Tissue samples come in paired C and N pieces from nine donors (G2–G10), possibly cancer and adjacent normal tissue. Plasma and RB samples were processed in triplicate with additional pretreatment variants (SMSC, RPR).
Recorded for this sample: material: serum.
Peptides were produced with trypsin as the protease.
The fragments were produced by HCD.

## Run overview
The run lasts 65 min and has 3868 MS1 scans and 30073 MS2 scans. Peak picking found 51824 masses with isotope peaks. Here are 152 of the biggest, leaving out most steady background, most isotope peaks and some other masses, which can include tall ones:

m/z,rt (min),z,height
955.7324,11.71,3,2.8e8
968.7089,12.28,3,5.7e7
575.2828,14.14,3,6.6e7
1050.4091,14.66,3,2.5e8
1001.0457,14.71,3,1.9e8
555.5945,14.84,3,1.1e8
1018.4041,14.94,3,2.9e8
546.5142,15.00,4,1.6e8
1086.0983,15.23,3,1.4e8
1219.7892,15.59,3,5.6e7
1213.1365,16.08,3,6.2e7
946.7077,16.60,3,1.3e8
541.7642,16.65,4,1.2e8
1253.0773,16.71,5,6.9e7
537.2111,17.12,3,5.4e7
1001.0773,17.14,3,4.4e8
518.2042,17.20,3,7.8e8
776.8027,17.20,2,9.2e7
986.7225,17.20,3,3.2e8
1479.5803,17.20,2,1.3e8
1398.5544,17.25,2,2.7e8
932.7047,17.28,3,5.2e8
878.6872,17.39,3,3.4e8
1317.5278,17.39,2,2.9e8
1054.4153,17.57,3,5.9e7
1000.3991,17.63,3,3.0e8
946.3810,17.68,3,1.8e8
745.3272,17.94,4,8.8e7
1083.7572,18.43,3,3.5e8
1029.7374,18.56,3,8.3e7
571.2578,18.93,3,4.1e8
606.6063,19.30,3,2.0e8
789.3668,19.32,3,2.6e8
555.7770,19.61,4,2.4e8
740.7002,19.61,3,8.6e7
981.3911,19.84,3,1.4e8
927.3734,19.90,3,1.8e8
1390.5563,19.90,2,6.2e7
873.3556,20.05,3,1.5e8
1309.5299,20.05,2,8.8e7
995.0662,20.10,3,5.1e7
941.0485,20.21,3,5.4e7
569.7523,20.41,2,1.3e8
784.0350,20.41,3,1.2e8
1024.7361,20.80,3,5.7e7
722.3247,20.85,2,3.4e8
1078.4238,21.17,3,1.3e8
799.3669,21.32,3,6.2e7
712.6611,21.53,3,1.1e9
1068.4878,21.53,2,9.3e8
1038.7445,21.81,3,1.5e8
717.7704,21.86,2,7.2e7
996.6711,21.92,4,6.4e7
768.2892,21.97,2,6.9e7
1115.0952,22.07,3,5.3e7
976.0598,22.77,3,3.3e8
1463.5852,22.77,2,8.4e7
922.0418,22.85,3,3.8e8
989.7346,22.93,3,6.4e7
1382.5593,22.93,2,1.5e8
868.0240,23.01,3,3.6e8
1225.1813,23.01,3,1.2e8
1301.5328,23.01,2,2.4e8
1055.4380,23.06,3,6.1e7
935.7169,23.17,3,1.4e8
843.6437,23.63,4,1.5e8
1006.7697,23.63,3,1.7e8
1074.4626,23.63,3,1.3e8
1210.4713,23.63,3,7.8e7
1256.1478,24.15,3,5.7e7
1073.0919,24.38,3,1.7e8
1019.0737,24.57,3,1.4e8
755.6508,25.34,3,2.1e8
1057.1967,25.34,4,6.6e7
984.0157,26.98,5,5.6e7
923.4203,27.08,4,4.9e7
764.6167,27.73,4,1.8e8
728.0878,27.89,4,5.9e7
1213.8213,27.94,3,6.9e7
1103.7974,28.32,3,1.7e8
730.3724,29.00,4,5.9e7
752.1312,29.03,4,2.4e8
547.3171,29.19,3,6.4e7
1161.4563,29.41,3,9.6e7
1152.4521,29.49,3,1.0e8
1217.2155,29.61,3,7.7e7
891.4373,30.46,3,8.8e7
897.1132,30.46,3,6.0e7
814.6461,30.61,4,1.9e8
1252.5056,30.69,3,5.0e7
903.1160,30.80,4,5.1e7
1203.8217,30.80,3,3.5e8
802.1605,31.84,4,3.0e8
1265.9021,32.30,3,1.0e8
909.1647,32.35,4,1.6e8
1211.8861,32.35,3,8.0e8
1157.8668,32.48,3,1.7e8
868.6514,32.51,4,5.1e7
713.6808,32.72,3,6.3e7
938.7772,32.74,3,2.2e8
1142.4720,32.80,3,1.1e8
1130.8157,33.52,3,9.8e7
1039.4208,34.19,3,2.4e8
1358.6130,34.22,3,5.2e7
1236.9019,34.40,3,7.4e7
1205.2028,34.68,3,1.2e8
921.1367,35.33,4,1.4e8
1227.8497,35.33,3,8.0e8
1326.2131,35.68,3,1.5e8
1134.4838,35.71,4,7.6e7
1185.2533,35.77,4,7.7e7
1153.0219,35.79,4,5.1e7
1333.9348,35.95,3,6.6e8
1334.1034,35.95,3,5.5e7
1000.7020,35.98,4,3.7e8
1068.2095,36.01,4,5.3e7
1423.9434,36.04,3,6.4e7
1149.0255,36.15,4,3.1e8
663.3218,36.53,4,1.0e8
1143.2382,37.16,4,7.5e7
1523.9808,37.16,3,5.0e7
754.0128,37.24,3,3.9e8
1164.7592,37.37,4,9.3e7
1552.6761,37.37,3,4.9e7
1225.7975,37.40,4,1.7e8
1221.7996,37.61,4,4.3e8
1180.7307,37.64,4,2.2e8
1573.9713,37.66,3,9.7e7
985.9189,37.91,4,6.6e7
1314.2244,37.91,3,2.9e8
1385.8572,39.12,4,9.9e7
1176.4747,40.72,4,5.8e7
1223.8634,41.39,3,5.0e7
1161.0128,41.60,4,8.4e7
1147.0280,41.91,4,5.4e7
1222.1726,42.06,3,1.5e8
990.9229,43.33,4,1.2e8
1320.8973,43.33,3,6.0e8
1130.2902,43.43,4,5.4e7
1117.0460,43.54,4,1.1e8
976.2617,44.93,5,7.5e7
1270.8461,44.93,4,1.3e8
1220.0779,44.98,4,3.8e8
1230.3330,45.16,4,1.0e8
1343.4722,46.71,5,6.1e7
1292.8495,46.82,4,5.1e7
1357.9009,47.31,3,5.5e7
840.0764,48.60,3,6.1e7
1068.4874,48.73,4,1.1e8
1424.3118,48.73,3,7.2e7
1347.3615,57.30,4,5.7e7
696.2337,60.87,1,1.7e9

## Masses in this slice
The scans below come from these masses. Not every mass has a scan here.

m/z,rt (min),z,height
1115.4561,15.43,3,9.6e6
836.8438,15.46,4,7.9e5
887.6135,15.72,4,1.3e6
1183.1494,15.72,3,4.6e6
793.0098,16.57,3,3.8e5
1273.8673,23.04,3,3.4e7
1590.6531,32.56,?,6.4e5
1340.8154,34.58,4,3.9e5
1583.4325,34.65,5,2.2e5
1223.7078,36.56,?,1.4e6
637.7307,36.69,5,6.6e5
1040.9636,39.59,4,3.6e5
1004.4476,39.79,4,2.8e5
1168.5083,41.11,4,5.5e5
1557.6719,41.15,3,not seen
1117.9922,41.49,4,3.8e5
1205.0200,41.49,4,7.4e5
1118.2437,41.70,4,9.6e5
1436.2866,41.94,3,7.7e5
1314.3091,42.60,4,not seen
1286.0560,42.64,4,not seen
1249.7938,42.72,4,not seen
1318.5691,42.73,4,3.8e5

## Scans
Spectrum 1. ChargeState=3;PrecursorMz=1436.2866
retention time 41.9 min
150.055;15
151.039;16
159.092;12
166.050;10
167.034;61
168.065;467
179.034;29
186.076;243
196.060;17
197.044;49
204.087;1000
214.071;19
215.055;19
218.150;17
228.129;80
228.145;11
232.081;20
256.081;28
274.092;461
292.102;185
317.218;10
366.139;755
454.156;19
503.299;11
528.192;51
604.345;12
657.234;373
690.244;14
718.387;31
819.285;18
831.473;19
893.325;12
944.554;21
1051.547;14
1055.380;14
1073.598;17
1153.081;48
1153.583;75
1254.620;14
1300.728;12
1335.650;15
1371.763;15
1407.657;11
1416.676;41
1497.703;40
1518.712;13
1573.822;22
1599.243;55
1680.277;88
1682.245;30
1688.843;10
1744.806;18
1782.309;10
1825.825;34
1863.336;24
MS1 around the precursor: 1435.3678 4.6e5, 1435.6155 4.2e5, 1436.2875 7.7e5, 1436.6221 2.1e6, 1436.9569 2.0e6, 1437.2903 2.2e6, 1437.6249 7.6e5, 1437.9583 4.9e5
Assignments: none made
Rank 1: no peptide assigned

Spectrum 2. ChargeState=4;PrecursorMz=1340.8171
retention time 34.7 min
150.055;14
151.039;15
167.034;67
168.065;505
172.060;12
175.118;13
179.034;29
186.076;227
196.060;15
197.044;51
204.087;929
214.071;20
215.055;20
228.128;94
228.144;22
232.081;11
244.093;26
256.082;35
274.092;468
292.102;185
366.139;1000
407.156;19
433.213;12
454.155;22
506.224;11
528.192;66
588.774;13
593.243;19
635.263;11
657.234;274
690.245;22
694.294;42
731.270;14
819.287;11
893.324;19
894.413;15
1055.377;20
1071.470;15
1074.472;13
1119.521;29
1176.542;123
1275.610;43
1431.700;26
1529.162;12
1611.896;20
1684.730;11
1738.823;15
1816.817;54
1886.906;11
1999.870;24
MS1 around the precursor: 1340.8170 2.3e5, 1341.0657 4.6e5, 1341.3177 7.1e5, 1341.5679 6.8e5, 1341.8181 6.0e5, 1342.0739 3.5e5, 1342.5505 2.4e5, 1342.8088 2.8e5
Assignments: none made
Rank 1: no reliable match

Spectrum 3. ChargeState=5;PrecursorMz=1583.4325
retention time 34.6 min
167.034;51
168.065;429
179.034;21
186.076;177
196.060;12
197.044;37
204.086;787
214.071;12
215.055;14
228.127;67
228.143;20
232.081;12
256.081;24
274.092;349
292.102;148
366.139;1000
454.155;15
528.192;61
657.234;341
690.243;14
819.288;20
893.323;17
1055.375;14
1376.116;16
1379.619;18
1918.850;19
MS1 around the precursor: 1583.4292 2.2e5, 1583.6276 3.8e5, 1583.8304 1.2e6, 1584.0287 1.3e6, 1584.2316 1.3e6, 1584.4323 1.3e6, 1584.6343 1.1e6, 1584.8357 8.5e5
Assignments: none made
Rank 1: no reliable match

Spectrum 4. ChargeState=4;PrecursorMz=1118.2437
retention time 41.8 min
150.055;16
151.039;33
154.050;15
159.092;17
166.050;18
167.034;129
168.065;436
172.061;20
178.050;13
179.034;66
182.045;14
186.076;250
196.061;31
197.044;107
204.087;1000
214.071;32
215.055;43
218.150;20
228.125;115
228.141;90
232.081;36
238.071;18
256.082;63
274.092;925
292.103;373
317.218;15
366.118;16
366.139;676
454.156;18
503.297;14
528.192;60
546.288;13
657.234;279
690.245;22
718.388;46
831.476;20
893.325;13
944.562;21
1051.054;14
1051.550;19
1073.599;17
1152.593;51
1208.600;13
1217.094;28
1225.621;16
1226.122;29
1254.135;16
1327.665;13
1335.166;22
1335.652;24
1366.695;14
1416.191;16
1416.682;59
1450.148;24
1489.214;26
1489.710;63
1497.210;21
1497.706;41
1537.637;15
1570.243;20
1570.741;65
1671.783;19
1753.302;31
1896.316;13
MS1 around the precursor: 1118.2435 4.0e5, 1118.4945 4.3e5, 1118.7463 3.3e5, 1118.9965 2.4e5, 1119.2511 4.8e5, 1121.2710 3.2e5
Assignments: y2 at 218.150 | y3 at 317.218 | y4 at 503.297 | y6 at 718.388 | y7 at 831.476 | y8 at 944.562 | y9 at 1073.599 | b13-NH3 at 1366.695 | HexNAc-2H2O oxonium at 168.065 | HexNAc-H2O oxonium at 186.076 | HexNAc oxonium at 204.087 | NeuAc-H2O oxonium at 274.092 | NeuAc oxonium at 292.103 | HexHexNAc oxonium at 366.139 | Hex2HexNAc oxonium at 528.192 | HexHexNAcNeuAc oxonium at 657.234 | Y0²⁺ at 1051.054 | Y1²⁺ at 1152.593 | Y1+Fuc²⁺ at 1225.621 | Y2²⁺ at 1254.135 | Y3²⁺ at 1335.166 | Y4²⁺ at 1416.191 | Y5²⁺ at 1497.210 | imm(W) at 159.092 | Y0²⁺ M+1 at 1051.550 | Y1+Fuc²⁺ M+1 at 1226.122 | Y5²⁺ M+1 at 1497.706
Rank 1: VLSNNSDANLELINTWVAK plus an N-glycan near 2368 Da; its composition is open, taking the precursor as the M+1 isotope peak (0.90)

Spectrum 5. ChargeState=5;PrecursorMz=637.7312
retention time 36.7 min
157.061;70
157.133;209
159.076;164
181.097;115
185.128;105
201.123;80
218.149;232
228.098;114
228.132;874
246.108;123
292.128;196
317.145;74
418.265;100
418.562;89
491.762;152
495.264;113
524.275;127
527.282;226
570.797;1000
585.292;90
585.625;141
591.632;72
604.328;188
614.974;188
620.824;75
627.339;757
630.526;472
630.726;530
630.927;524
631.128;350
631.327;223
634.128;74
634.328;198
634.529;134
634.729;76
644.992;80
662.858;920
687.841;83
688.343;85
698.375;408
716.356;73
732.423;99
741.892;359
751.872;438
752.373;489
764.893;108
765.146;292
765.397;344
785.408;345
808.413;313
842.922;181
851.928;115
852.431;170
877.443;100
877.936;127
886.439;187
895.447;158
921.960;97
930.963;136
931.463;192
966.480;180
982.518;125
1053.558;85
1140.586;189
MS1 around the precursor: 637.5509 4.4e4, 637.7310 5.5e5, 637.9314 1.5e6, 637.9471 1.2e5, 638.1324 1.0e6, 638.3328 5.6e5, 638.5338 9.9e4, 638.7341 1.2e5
Assignments: y2 at 218.149 | y4 at 418.265 | y6 at 604.328 | y7 at 732.423 | y9 at 982.518 | y9²⁺ at 491.762 | y10 at 1053.558 | y10²⁺ at 527.282 | y11 at 1140.586 | y11²⁺ at 570.797 | y12²⁺ at 627.339 | y12³⁺ at 418.562 | y13²⁺ at 662.858 | y14²⁺ at 698.375 | y15²⁺ at 741.892 | y16²⁺ at 785.408 | b3 at 292.128 | b12²⁺ at 716.356 | b13²⁺ at 751.872 | b14²⁺ at 808.413 | b15²⁺ at 851.928 | b16²⁺ at 895.447 | b17²⁺ at 930.963 | b18²⁺ at 966.480 | y2-NH3 at 201.123 | b15-H2O²⁺ at 842.922 | b16-H2O²⁺ at 886.439 | b17-H2O²⁺ at 921.960 | prec-H2O⁵⁺ at 634.128 | prec-NH3⁵⁺ at 634.328 | internal AI-CO at 157.133 | internal SA at 159.076 | internal AI at 185.128 | internal SSA-H2O at 228.098 | internal SSA at 246.108 | internal SSAA at 317.145 | prec-NH3⁵⁺ M+1 at 634.529 | prec-NH3⁵⁺ M+2 at 634.729 | b13²⁺ M+1 at 752.373 | b15²⁺ M+1 at 852.431 | b17²⁺ M+1 at 931.463
Rank 1: GAYQNNEIKHIYAISSAALSASYKADTVAK (0.99)

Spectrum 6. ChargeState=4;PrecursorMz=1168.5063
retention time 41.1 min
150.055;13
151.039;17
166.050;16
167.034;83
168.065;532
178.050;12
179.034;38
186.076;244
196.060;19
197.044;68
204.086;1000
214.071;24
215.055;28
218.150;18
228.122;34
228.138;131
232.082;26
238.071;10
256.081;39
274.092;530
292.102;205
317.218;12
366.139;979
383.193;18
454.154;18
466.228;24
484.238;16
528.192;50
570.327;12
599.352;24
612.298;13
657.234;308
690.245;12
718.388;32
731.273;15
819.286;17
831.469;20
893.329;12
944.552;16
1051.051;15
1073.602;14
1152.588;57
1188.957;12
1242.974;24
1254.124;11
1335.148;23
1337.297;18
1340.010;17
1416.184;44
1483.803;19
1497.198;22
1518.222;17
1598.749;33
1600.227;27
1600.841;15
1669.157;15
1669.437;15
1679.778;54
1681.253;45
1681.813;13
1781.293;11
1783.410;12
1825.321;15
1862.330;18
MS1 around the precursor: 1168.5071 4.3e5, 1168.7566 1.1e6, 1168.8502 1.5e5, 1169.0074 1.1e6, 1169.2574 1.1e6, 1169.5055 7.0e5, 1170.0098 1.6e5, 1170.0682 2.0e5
Assignments: y2 at 218.150 | y3 at 317.218 | y6 at 718.388 | y7 at 831.469 | y8 at 944.552 | y9 at 1073.602 | HexNAc-2H2O oxonium at 168.065 | HexNAc-H2O oxonium at 186.076 | HexNAc oxonium at 204.086 | NeuAc-H2O oxonium at 274.092 | NeuAc oxonium at 292.102 | HexHexNAc oxonium at 366.139 | Hex2HexNAc oxonium at 528.192 | HexHexNAcNeuAc oxonium at 657.234 | Y0²⁺ at 1051.051 | Y1²⁺ at 1152.588 | Y2²⁺ at 1254.124 | Y3²⁺ at 1335.148 | Y4²⁺ at 1416.184 | Y5²⁺ at 1497.198
Rank 1: VLSN[Glycan:HexNAc5Hex6NeuAc2]NSDANLELINTWVAK (0.90)

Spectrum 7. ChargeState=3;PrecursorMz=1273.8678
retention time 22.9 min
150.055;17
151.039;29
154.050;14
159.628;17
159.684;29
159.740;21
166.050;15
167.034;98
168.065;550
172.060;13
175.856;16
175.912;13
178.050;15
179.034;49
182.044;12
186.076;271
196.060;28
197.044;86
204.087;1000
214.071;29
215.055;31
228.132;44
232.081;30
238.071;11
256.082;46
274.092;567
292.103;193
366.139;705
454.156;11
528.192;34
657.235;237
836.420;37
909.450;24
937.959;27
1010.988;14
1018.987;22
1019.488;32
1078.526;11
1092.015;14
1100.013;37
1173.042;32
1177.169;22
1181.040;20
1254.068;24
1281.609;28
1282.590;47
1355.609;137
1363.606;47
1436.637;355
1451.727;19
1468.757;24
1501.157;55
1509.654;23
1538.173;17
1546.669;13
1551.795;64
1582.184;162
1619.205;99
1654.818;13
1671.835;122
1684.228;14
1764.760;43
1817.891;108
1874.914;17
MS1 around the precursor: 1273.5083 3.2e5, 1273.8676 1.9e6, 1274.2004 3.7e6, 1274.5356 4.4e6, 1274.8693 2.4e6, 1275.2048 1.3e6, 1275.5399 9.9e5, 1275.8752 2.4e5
Assignments: none made
Rank 1: none found

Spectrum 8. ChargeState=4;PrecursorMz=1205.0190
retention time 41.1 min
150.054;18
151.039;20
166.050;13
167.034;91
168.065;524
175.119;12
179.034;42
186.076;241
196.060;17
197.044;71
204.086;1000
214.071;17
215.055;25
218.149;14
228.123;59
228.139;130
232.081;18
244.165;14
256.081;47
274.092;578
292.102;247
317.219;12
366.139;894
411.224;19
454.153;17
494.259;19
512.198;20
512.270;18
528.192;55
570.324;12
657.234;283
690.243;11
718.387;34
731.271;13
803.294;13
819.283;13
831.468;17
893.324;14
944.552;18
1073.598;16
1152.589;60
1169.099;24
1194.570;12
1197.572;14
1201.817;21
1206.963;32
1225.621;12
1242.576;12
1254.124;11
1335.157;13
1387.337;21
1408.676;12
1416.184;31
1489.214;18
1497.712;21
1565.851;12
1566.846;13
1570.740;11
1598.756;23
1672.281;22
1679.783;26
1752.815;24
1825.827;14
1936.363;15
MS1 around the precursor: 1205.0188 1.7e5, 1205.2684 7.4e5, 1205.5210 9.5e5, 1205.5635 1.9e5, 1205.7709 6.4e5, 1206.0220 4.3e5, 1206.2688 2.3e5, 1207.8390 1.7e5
Assignments: y2 at 218.149 | y3 at 317.219 | y6 at 718.387 | y7 at 831.468 | y8 at 944.552 | y9 at 1073.598 | HexNAc-2H2O oxonium at 168.065 | HexNAc-H2O oxonium at 186.076 | HexNAc oxonium at 204.086 | NeuAc-H2O oxonium at 274.092 | NeuAc oxonium at 292.102 | HexHexNAc oxonium at 366.139 | HexHexNAcFuc oxonium at 512.198 | Hex2HexNAc oxonium at 528.192 | HexHexNAcNeuAc oxonium at 657.234 | Y1²⁺ at 1152.589 | Y1+Fuc²⁺ at 1225.621 | Y2²⁺ at 1254.124 | Y3²⁺ at 1335.157 | Y4²⁺ at 1416.184
Rank 1: VLSN[Glycan:HexNAc5Hex6Fuc1NeuAc2]NSDANLELINTWVAK (0.90)

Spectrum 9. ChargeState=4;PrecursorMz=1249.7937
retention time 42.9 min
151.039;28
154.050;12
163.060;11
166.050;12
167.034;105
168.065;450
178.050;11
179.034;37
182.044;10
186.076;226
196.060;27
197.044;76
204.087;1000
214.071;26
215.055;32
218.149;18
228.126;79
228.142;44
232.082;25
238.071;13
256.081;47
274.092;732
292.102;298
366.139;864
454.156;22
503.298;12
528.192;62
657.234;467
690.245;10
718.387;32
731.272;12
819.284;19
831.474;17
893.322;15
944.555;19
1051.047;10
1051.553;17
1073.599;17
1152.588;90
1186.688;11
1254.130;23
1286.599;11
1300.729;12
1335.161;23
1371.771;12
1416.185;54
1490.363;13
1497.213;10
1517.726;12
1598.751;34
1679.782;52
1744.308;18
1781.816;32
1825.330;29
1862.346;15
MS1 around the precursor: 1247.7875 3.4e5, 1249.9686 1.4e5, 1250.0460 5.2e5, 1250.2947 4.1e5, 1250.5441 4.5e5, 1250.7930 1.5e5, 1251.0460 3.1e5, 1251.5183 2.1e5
Assignments: y2 at 218.149 | y4 at 503.298 | y6 at 718.387 | y7 at 831.474 | y8 at 944.555 | y9 at 1073.599 | y10 at 1186.688 | y11 at 1300.729 | y12 at 1371.771 | HexNAc-2H2O oxonium at 168.065 | HexNAc-H2O oxonium at 186.076 | HexNAc oxonium at 204.087 | NeuAc-H2O oxonium at 274.092 | NeuAc oxonium at 292.102 | HexHexNAc oxonium at 366.139 | Hex2HexNAc oxonium at 528.192 | HexHexNAcNeuAc oxonium at 657.234 | Y0²⁺ at 1051.047 | Y1²⁺ at 1152.588 | Y2²⁺ at 1254.130 | Y3²⁺ at 1335.161 | Y4²⁺ at 1416.185 | Y5²⁺ at 1497.213 | Y0²⁺ M+1 at 1051.553
Rank 1: VLSNNSDANLELINTWVAK with an N-glycan of about 2895 Da, composition not settled (0.90)

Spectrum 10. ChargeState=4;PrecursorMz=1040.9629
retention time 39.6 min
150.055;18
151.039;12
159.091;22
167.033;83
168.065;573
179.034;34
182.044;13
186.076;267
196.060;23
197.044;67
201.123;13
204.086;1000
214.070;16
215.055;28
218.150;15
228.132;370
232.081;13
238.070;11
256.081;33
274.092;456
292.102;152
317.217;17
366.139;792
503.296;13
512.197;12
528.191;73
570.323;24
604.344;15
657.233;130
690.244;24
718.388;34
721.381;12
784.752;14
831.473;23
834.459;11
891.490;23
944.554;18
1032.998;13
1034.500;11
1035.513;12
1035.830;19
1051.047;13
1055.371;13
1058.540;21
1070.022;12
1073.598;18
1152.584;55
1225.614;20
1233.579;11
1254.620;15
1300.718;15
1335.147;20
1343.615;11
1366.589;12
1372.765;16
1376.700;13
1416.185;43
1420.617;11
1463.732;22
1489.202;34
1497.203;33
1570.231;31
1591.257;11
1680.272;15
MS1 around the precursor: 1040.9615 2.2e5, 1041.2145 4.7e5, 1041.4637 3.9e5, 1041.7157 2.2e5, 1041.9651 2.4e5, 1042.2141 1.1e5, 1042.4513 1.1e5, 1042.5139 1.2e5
Assignments: y2 at 218.150 | y3 at 317.217 | y4 at 503.296 | y5 at 604.344 | y6 at 718.388 | y7 at 831.473 | y8 at 944.554 | y9 at 1073.598 | y11 at 1300.718 | y2-NH3 at 201.123 | HexNAc-2H2O oxonium at 168.065 | HexNAc-H2O oxonium at 186.076 | HexNAc oxonium at 204.086 | NeuAc-H2O oxonium at 274.092 | NeuAc oxonium at 292.102 | HexHexNAc oxonium at 366.139 | HexHexNAcFuc oxonium at 512.197 | Hex2HexNAc oxonium at 528.191 | HexHexNAcNeuAc oxonium at 657.233 | Y0²⁺ at 1051.047 | Y1²⁺ at 1152.584 | Y1+Fuc²⁺ at 1225.614 | Y3²⁺ at 1335.147 | Y4²⁺ at 1416.185 | Y5²⁺ at 1497.203 | internal NL at 228.132 | imm(W) at 159.091
Rank 1: VLSN[Glycan:HexNAc4Hex5Fuc1NeuAc1]NSDANLELINTWVAK (0.90)

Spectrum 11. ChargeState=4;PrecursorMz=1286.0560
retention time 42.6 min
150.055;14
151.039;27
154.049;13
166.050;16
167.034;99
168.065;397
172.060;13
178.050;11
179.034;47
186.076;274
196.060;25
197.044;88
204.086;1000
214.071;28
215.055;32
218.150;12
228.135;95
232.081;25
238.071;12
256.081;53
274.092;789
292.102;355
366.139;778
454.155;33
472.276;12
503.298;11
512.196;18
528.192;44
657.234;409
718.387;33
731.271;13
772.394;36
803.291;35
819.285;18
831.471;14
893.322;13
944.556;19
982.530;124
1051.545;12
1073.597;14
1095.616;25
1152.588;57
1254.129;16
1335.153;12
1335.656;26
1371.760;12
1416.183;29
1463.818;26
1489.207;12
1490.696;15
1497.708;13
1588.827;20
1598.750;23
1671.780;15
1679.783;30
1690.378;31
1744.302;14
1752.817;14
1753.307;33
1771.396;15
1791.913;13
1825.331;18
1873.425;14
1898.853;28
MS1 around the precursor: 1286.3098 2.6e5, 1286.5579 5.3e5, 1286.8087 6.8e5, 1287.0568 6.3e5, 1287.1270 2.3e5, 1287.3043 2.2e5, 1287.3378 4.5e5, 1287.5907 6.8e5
Assignments: y2 at 218.150 | y4 at 503.298 | y6 at 718.387 | y7 at 831.471 | y8 at 944.556 | y9 at 1073.597 | y12 at 1371.760 | HexNAc-2H2O oxonium at 168.065 | HexNAc-H2O oxonium at 186.076 | HexNAc oxonium at 204.086 | NeuAc-H2O oxonium at 274.092 | NeuAc oxonium at 292.102 | HexHexNAc oxonium at 366.139 | HexHexNAcFuc oxonium at 512.196 | Hex2HexNAc oxonium at 528.192 | HexHexNAcNeuAc oxonium at 657.234 | Y1²⁺ at 1152.588 | Y2²⁺ at 1254.129 | Y3²⁺ at 1335.153 | Y4²⁺ at 1416.183 | internal NL at 228.135 | Y3²⁺ M+1 at 1335.656
Rank 1: VLSNNSDANLELINTWVAK carrying about 3040 Da of N-glycan of unsettled composition (0.90)

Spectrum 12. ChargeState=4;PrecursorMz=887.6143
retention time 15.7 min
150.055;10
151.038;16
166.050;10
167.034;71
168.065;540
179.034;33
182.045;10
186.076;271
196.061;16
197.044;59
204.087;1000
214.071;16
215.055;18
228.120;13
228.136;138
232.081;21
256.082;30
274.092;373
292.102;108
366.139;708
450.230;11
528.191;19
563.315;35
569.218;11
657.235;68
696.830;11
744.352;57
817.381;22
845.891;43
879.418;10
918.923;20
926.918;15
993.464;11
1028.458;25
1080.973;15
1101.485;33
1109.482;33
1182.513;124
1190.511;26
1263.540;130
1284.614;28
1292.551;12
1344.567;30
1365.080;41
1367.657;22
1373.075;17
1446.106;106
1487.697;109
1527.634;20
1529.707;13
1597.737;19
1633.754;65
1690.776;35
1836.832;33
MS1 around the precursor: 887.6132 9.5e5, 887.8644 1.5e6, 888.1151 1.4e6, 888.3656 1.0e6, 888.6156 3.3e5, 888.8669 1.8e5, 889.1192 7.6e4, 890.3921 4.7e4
Assignments: y4 at 450.230 | y5 at 563.315 | y8 at 879.418 | y9 at 993.464 | b7-H2O at 817.381 | HexNAc-2H2O oxonium at 168.065 | HexNAc-H2O oxonium at 186.076 | HexNAc oxonium at 204.087 | NeuAc-H2O oxonium at 274.092 | NeuAc oxonium at 292.102 | HexHexNAc oxonium at 366.139 | Hex2HexNAc oxonium at 528.191 | HexHexNAcNeuAc oxonium at 657.235 | Y1²⁺ at 744.352 | Y2²⁺ at 845.891 | Y2+Fuc²⁺ at 918.923 | Y3²⁺ at 926.918 | Y0 at 1284.614 | Y1 at 1487.697 | Y1+Fuc at 1633.754 | Y2 at 1690.776 | Y2+Fuc at 1836.832
Rank 1: YKN[Glycan:HexNAc5Hex5Fuc1NeuAc1]NSDISSTR (0.90)

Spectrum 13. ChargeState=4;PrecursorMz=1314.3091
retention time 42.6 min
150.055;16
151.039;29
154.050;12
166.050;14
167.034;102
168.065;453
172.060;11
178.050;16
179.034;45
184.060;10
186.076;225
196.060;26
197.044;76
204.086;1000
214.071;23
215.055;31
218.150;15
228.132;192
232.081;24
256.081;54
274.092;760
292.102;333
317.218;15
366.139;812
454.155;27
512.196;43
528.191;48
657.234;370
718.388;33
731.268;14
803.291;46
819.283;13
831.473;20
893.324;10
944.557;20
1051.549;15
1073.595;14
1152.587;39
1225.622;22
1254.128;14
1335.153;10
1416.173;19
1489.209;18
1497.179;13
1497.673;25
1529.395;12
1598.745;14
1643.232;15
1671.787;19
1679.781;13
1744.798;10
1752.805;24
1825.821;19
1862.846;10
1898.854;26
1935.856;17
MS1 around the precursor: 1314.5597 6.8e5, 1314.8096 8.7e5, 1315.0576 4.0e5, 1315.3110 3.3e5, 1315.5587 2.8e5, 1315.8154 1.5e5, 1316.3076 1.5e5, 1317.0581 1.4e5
Assignments: y2 at 218.150 | y3 at 317.218 | y6 at 718.388 | y7 at 831.473 | y8 at 944.557 | y9 at 1073.595 | HexNAc-2H2O oxonium at 168.065 | HexNAc-H2O oxonium at 186.076 | HexNAc oxonium at 204.086 | NeuAc-H2O oxonium at 274.092 | NeuAc oxonium at 292.102 | HexHexNAc oxonium at 366.139 | HexHexNAcFuc oxonium at 512.196 | Hex2HexNAc oxonium at 528.191 | HexHexNAcNeuAc oxonium at 657.234 | Y1²⁺ at 1152.587 | Y1+Fuc²⁺ at 1225.622 | Y2²⁺ at 1254.128 | Y3²⁺ at 1335.153 | Y4²⁺ at 1416.173 | internal NL at 228.132
Rank 1: VLSNNSDANLELINTWVAK, glycosylated (about 3153 Da of glycan, composition uncertain) (0.90)

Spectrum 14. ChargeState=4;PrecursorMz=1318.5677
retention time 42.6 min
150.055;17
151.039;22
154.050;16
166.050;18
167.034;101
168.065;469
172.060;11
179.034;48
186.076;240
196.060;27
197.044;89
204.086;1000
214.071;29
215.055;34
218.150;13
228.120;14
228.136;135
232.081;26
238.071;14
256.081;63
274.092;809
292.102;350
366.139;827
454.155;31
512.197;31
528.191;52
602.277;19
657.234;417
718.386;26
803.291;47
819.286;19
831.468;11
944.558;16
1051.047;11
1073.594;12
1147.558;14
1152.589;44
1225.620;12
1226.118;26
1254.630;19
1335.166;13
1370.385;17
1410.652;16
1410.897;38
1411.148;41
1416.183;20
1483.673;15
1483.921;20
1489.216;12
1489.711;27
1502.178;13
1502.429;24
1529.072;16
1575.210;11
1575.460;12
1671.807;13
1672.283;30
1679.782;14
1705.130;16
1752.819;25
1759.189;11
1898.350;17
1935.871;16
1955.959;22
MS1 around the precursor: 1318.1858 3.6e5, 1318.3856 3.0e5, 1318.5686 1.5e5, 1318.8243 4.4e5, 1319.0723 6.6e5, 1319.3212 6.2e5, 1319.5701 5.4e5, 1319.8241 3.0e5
Assignments: y2 at 218.150 | y6 at 718.386 | y7 at 831.468 | y8 at 944.558 | y9 at 1073.594 | HexNAc-2H2O oxonium at 168.065 | HexNAc-H2O oxonium at 186.076 | HexNAc oxonium at 204.086 | NeuAc-H2O oxonium at 274.092 | NeuAc oxonium at 292.102 | HexHexNAc oxonium at 366.139 | HexHexNAcFuc oxonium at 512.197 | Hex2HexNAc oxonium at 528.191 | HexHexNAcNeuAc oxonium at 657.234 | Y0²⁺ at 1051.047 | Y1²⁺ at 1152.589 | Y1+Fuc²⁺ at 1225.620 | Y3²⁺ at 1335.166 | Y4²⁺ at 1416.183 | internal NL at 228.136 | Y1+Fuc²⁺ M+1 at 1226.118
Rank 1: VLSNNSDANLELINTWVAK carrying about 3170 Da of N-glycan of unsettled composition (0.90)

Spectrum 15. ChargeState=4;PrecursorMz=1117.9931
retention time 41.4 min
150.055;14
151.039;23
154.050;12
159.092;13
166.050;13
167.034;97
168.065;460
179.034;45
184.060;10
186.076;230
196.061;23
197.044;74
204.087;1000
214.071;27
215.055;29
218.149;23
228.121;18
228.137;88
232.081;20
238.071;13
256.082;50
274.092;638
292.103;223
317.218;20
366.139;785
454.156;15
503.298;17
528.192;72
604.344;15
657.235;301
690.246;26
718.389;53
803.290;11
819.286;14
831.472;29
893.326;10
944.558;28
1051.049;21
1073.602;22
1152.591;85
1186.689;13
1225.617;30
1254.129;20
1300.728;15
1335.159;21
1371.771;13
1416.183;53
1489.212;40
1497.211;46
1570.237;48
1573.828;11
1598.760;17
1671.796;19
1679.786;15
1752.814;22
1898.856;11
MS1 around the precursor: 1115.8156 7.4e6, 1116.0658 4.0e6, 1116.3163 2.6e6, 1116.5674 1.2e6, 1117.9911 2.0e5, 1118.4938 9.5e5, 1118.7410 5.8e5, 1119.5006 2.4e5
Assignments: y2 at 218.149 | y3 at 317.218 | y4 at 503.298 | y5 at 604.344 | y6 at 718.389 | y7 at 831.472 | y8 at 944.558 | y9 at 1073.602 | y10 at 1186.689 | y11 at 1300.728 | y12 at 1371.771 | y14 at 1573.828 | HexNAc-2H2O oxonium at 168.065 | HexNAc-H2O oxonium at 186.076 | HexNAc oxonium at 204.087 | NeuAc-H2O oxonium at 274.092 | NeuAc oxonium at 292.103 | HexHexNAc oxonium at 366.139 | Hex2HexNAc oxonium at 528.192 | HexHexNAcNeuAc oxonium at 657.235 | Y0²⁺ at 1051.049 | Y1²⁺ at 1152.591 | Y1+Fuc²⁺ at 1225.617 | Y2²⁺ at 1254.129 | Y3²⁺ at 1335.159 | Y4²⁺ at 1416.183 | Y5²⁺ at 1497.211 | imm(W) at 159.092
Rank 1: VLSNNSDANLELINTWVAK carrying about 2368 Da of N-glycan of unsettled composition (0.90)

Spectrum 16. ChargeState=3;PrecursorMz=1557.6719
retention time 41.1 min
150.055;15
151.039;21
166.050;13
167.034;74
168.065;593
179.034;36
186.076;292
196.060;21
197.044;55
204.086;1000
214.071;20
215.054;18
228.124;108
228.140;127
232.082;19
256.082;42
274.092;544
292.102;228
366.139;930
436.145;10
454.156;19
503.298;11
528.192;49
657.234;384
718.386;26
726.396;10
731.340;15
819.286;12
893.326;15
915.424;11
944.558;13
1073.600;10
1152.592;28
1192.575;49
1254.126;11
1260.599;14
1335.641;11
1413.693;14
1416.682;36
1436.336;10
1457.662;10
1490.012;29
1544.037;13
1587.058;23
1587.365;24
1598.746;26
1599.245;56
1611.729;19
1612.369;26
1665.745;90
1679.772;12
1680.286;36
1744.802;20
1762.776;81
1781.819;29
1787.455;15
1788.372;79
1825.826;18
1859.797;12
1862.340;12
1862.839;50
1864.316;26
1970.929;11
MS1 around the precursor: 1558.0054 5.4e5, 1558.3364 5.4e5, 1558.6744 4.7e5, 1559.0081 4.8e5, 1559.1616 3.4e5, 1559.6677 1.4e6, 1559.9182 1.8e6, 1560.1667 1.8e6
Assignments: y4 at 503.298 | y6 at 718.386 | y8 at 944.558 | y9 at 1073.600 | b9 at 915.424 | HexNAc-2H2O oxonium at 168.065 | HexNAc-H2O oxonium at 186.076 | HexNAc oxonium at 204.086 | NeuAc-H2O oxonium at 274.092 | NeuAc oxonium at 292.102 | HexHexNAc oxonium at 366.139 | Hex2HexNAc oxonium at 528.192 | HexHexNAcNeuAc oxonium at 657.234 | Y1²⁺ at 1152.592 | Y2²⁺ at 1254.126
Rank 1: VLSN[Glycan:HexNAc5Hex6NeuAc2]NSDANLELINTWVAK (0.90)

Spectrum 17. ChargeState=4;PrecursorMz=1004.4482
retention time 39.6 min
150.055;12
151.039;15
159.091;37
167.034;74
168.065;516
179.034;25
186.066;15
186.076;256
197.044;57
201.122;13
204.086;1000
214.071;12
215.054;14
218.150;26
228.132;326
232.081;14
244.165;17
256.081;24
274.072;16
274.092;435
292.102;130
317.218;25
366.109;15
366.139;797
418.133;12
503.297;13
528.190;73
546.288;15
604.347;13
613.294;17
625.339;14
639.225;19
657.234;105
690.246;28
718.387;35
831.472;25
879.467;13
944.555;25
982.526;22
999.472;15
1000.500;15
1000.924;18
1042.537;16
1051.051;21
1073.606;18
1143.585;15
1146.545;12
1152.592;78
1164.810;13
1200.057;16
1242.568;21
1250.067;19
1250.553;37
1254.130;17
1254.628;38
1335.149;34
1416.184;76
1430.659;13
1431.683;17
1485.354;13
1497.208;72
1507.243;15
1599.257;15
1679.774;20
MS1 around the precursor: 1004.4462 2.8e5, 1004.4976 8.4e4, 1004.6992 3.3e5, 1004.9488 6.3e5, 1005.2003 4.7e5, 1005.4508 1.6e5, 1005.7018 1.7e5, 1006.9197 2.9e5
Assignments: y2 at 218.150 | y3 at 317.218 | y4 at 503.297 | y5 at 604.347 | y6 at 718.387 | y7 at 831.472 | y8 at 944.555 | y9 at 1073.606 | y2-NH3 at 201.122 | HexNAc-2H2O oxonium at 168.065 | HexNAc-H2O oxonium at 186.076 | HexNAc oxonium at 204.086 | NeuAc-H2O oxonium at 274.092 | NeuAc oxonium at 292.102 | HexHexNAc oxonium at 366.139 | Hex2HexNAc oxonium at 528.190 | HexHexNAcNeuAc oxonium at 657.234 | Y0²⁺ at 1051.051 | Y1²⁺ at 1152.592 | Y2²⁺ at 1254.130 | Y3²⁺ at 1335.149 | Y4²⁺ at 1416.184 | Y5²⁺ at 1497.208 | internal NL at 228.132 | imm(W) at 159.091 | Y2²⁺ M+1 at 1254.628
Rank 1: VLSN[Glycan:HexNAc4Hex5NeuAc1]NSDANLELINTWVAK (0.90)

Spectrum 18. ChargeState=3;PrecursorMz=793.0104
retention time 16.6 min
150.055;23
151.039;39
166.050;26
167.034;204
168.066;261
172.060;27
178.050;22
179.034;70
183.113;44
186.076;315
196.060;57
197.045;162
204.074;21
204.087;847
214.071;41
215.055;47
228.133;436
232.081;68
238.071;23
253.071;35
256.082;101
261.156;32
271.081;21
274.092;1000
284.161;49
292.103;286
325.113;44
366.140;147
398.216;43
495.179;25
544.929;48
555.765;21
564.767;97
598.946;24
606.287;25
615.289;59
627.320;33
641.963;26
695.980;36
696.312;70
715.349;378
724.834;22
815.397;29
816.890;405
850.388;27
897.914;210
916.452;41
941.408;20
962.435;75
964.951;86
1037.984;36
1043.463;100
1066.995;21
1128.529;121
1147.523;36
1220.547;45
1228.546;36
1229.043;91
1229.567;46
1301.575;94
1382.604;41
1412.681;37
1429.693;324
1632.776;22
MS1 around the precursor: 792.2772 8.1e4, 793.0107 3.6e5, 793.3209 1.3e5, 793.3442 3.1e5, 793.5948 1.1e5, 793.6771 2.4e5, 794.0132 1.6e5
Assignments: y2 at 261.156 | y3 at 398.216 | y5 at 627.320 | y7 at 815.397 | y8 at 916.452 | y10 at 1128.529 | y10²⁺ at 564.767 | y11 at 1229.567 | b6 at 615.289 | y10-H2O²⁺ at 555.765 | y11-H2O²⁺ at 606.287 | b2-H2O at 183.113 | b3-H2O at 284.161 | HexNAc-2H2O oxonium at 168.066 | HexNAc-H2O oxonium at 186.076 | HexNAc oxonium at 204.087 | NeuAc-H2O oxonium at 274.092 | NeuAc oxonium at 292.103 | HexHexNAc oxonium at 366.140 | Y1³⁺ at 544.929 | Y0²⁺ at 715.349 | Y1²⁺ at 816.890 | Y0 at 1429.693 | Y1 at 1632.776
Rank 1: VTTPDTSTTQHNK + O-linked sugar of composition HexNAc1Hex1NeuAc2 (+947.323 Da) (site open) (0.90)

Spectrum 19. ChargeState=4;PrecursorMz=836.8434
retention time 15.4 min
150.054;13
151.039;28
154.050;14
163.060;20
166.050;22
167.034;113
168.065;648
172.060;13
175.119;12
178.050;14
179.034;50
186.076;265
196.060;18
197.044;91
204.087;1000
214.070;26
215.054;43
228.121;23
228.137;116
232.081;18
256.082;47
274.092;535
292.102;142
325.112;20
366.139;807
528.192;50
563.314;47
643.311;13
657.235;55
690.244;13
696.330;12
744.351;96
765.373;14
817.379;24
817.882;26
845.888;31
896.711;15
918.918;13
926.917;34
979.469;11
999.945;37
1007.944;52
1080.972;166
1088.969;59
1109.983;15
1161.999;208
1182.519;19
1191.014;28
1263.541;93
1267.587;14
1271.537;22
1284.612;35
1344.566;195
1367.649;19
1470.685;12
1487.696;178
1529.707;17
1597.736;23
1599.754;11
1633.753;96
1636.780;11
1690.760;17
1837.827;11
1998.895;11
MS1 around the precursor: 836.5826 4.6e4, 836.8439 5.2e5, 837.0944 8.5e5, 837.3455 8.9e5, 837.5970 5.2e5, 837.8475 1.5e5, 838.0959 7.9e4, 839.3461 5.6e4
Assignments: y1 at 175.119 | y5 at 563.314 | y7 at 765.373 | b7-H2O at 817.379 | HexNAc-2H2O oxonium at 168.065 | HexNAc-H2O oxonium at 186.076 | HexNAc oxonium at 204.087 | NeuAc-H2O oxonium at 274.092 | NeuAc oxonium at 292.102 | HexHexNAc oxonium at 366.139 | Hex2HexNAc oxonium at 528.192 | HexHexNAcNeuAc oxonium at 657.235 | Y1²⁺ at 744.351 | Y2²⁺ at 845.888 | Y2+Fuc²⁺ at 918.918 | Y3²⁺ at 926.917 | Y4²⁺ at 1007.944 | Y5²⁺ at 1088.969 | Y0 at 1284.612 | Y1 at 1487.696 | Y1+Fuc at 1633.753 | Y2 at 1690.760
Rank 1: YKN[Glycan:HexNAc4Hex5Fuc1NeuAc1]NSDISSTR (0.90)

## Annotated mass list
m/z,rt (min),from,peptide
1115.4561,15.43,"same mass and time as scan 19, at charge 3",YKN[Glycan:HexNAc4Hex5Fuc1NeuAc1]NSDISSTR
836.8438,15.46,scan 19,YKN[Glycan:HexNAc4Hex5Fuc1NeuAc1]NSDISSTR
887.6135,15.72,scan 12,YKN[Glycan:HexNAc5Hex5Fuc1NeuAc1]NSDISSTR
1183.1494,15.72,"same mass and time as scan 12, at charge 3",YKN[Glycan:HexNAc5Hex5Fuc1NeuAc1]NSDISSTR
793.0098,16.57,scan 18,VTTPDTSTTQHNK with O-linked sugar of composition HexNAc1Hex1NeuAc2 (+947.323 Da); the site is not settled
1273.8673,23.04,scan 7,unknown
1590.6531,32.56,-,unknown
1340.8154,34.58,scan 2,unknown
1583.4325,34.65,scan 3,unknown
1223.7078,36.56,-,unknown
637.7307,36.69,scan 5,GAYQNNEIKHIYAISSAALSASYKADTVAK
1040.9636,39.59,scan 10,VLSN[Glycan:HexNAc4Hex5Fuc1NeuAc1]NSDANLELINTWVAK
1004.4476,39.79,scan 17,VLSN[Glycan:HexNAc4Hex5NeuAc1]NSDANLELINTWVAK
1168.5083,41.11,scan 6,VLSN[Glycan:HexNAc5Hex6NeuAc2]NSDANLELINTWVAK
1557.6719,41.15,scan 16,VLSN[Glycan:HexNAc5Hex6NeuAc2]NSDANLELINTWVAK
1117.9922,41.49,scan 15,VLSNNSDANLELINTWVAK carrying about 2368 Da of N-glycan of unsettled composition
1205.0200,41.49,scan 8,VLSN[Glycan:HexNAc5Hex6Fuc1NeuAc2]NSDANLELINTWVAK
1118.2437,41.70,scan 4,"VLSNNSDANLELINTWVAK with an N-glycan of about 2368 Da, composition not settled, taking the precursor as the M+1 isotope peak"
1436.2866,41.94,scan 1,unknown
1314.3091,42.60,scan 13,"VLSNNSDANLELINTWVAK with an N-glycan of about 3153 Da, composition not settled"
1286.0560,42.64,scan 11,VLSNNSDANLELINTWVAK plus an N-glycan near 3040 Da; its composition is open
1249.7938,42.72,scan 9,"VLSNNSDANLELINTWVAK, glycosylated (about 2895 Da of glycan, composition uncertain)"
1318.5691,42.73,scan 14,VLSNNSDANLELINTWVAK plus an N-glycan near 3170 Da; its composition is open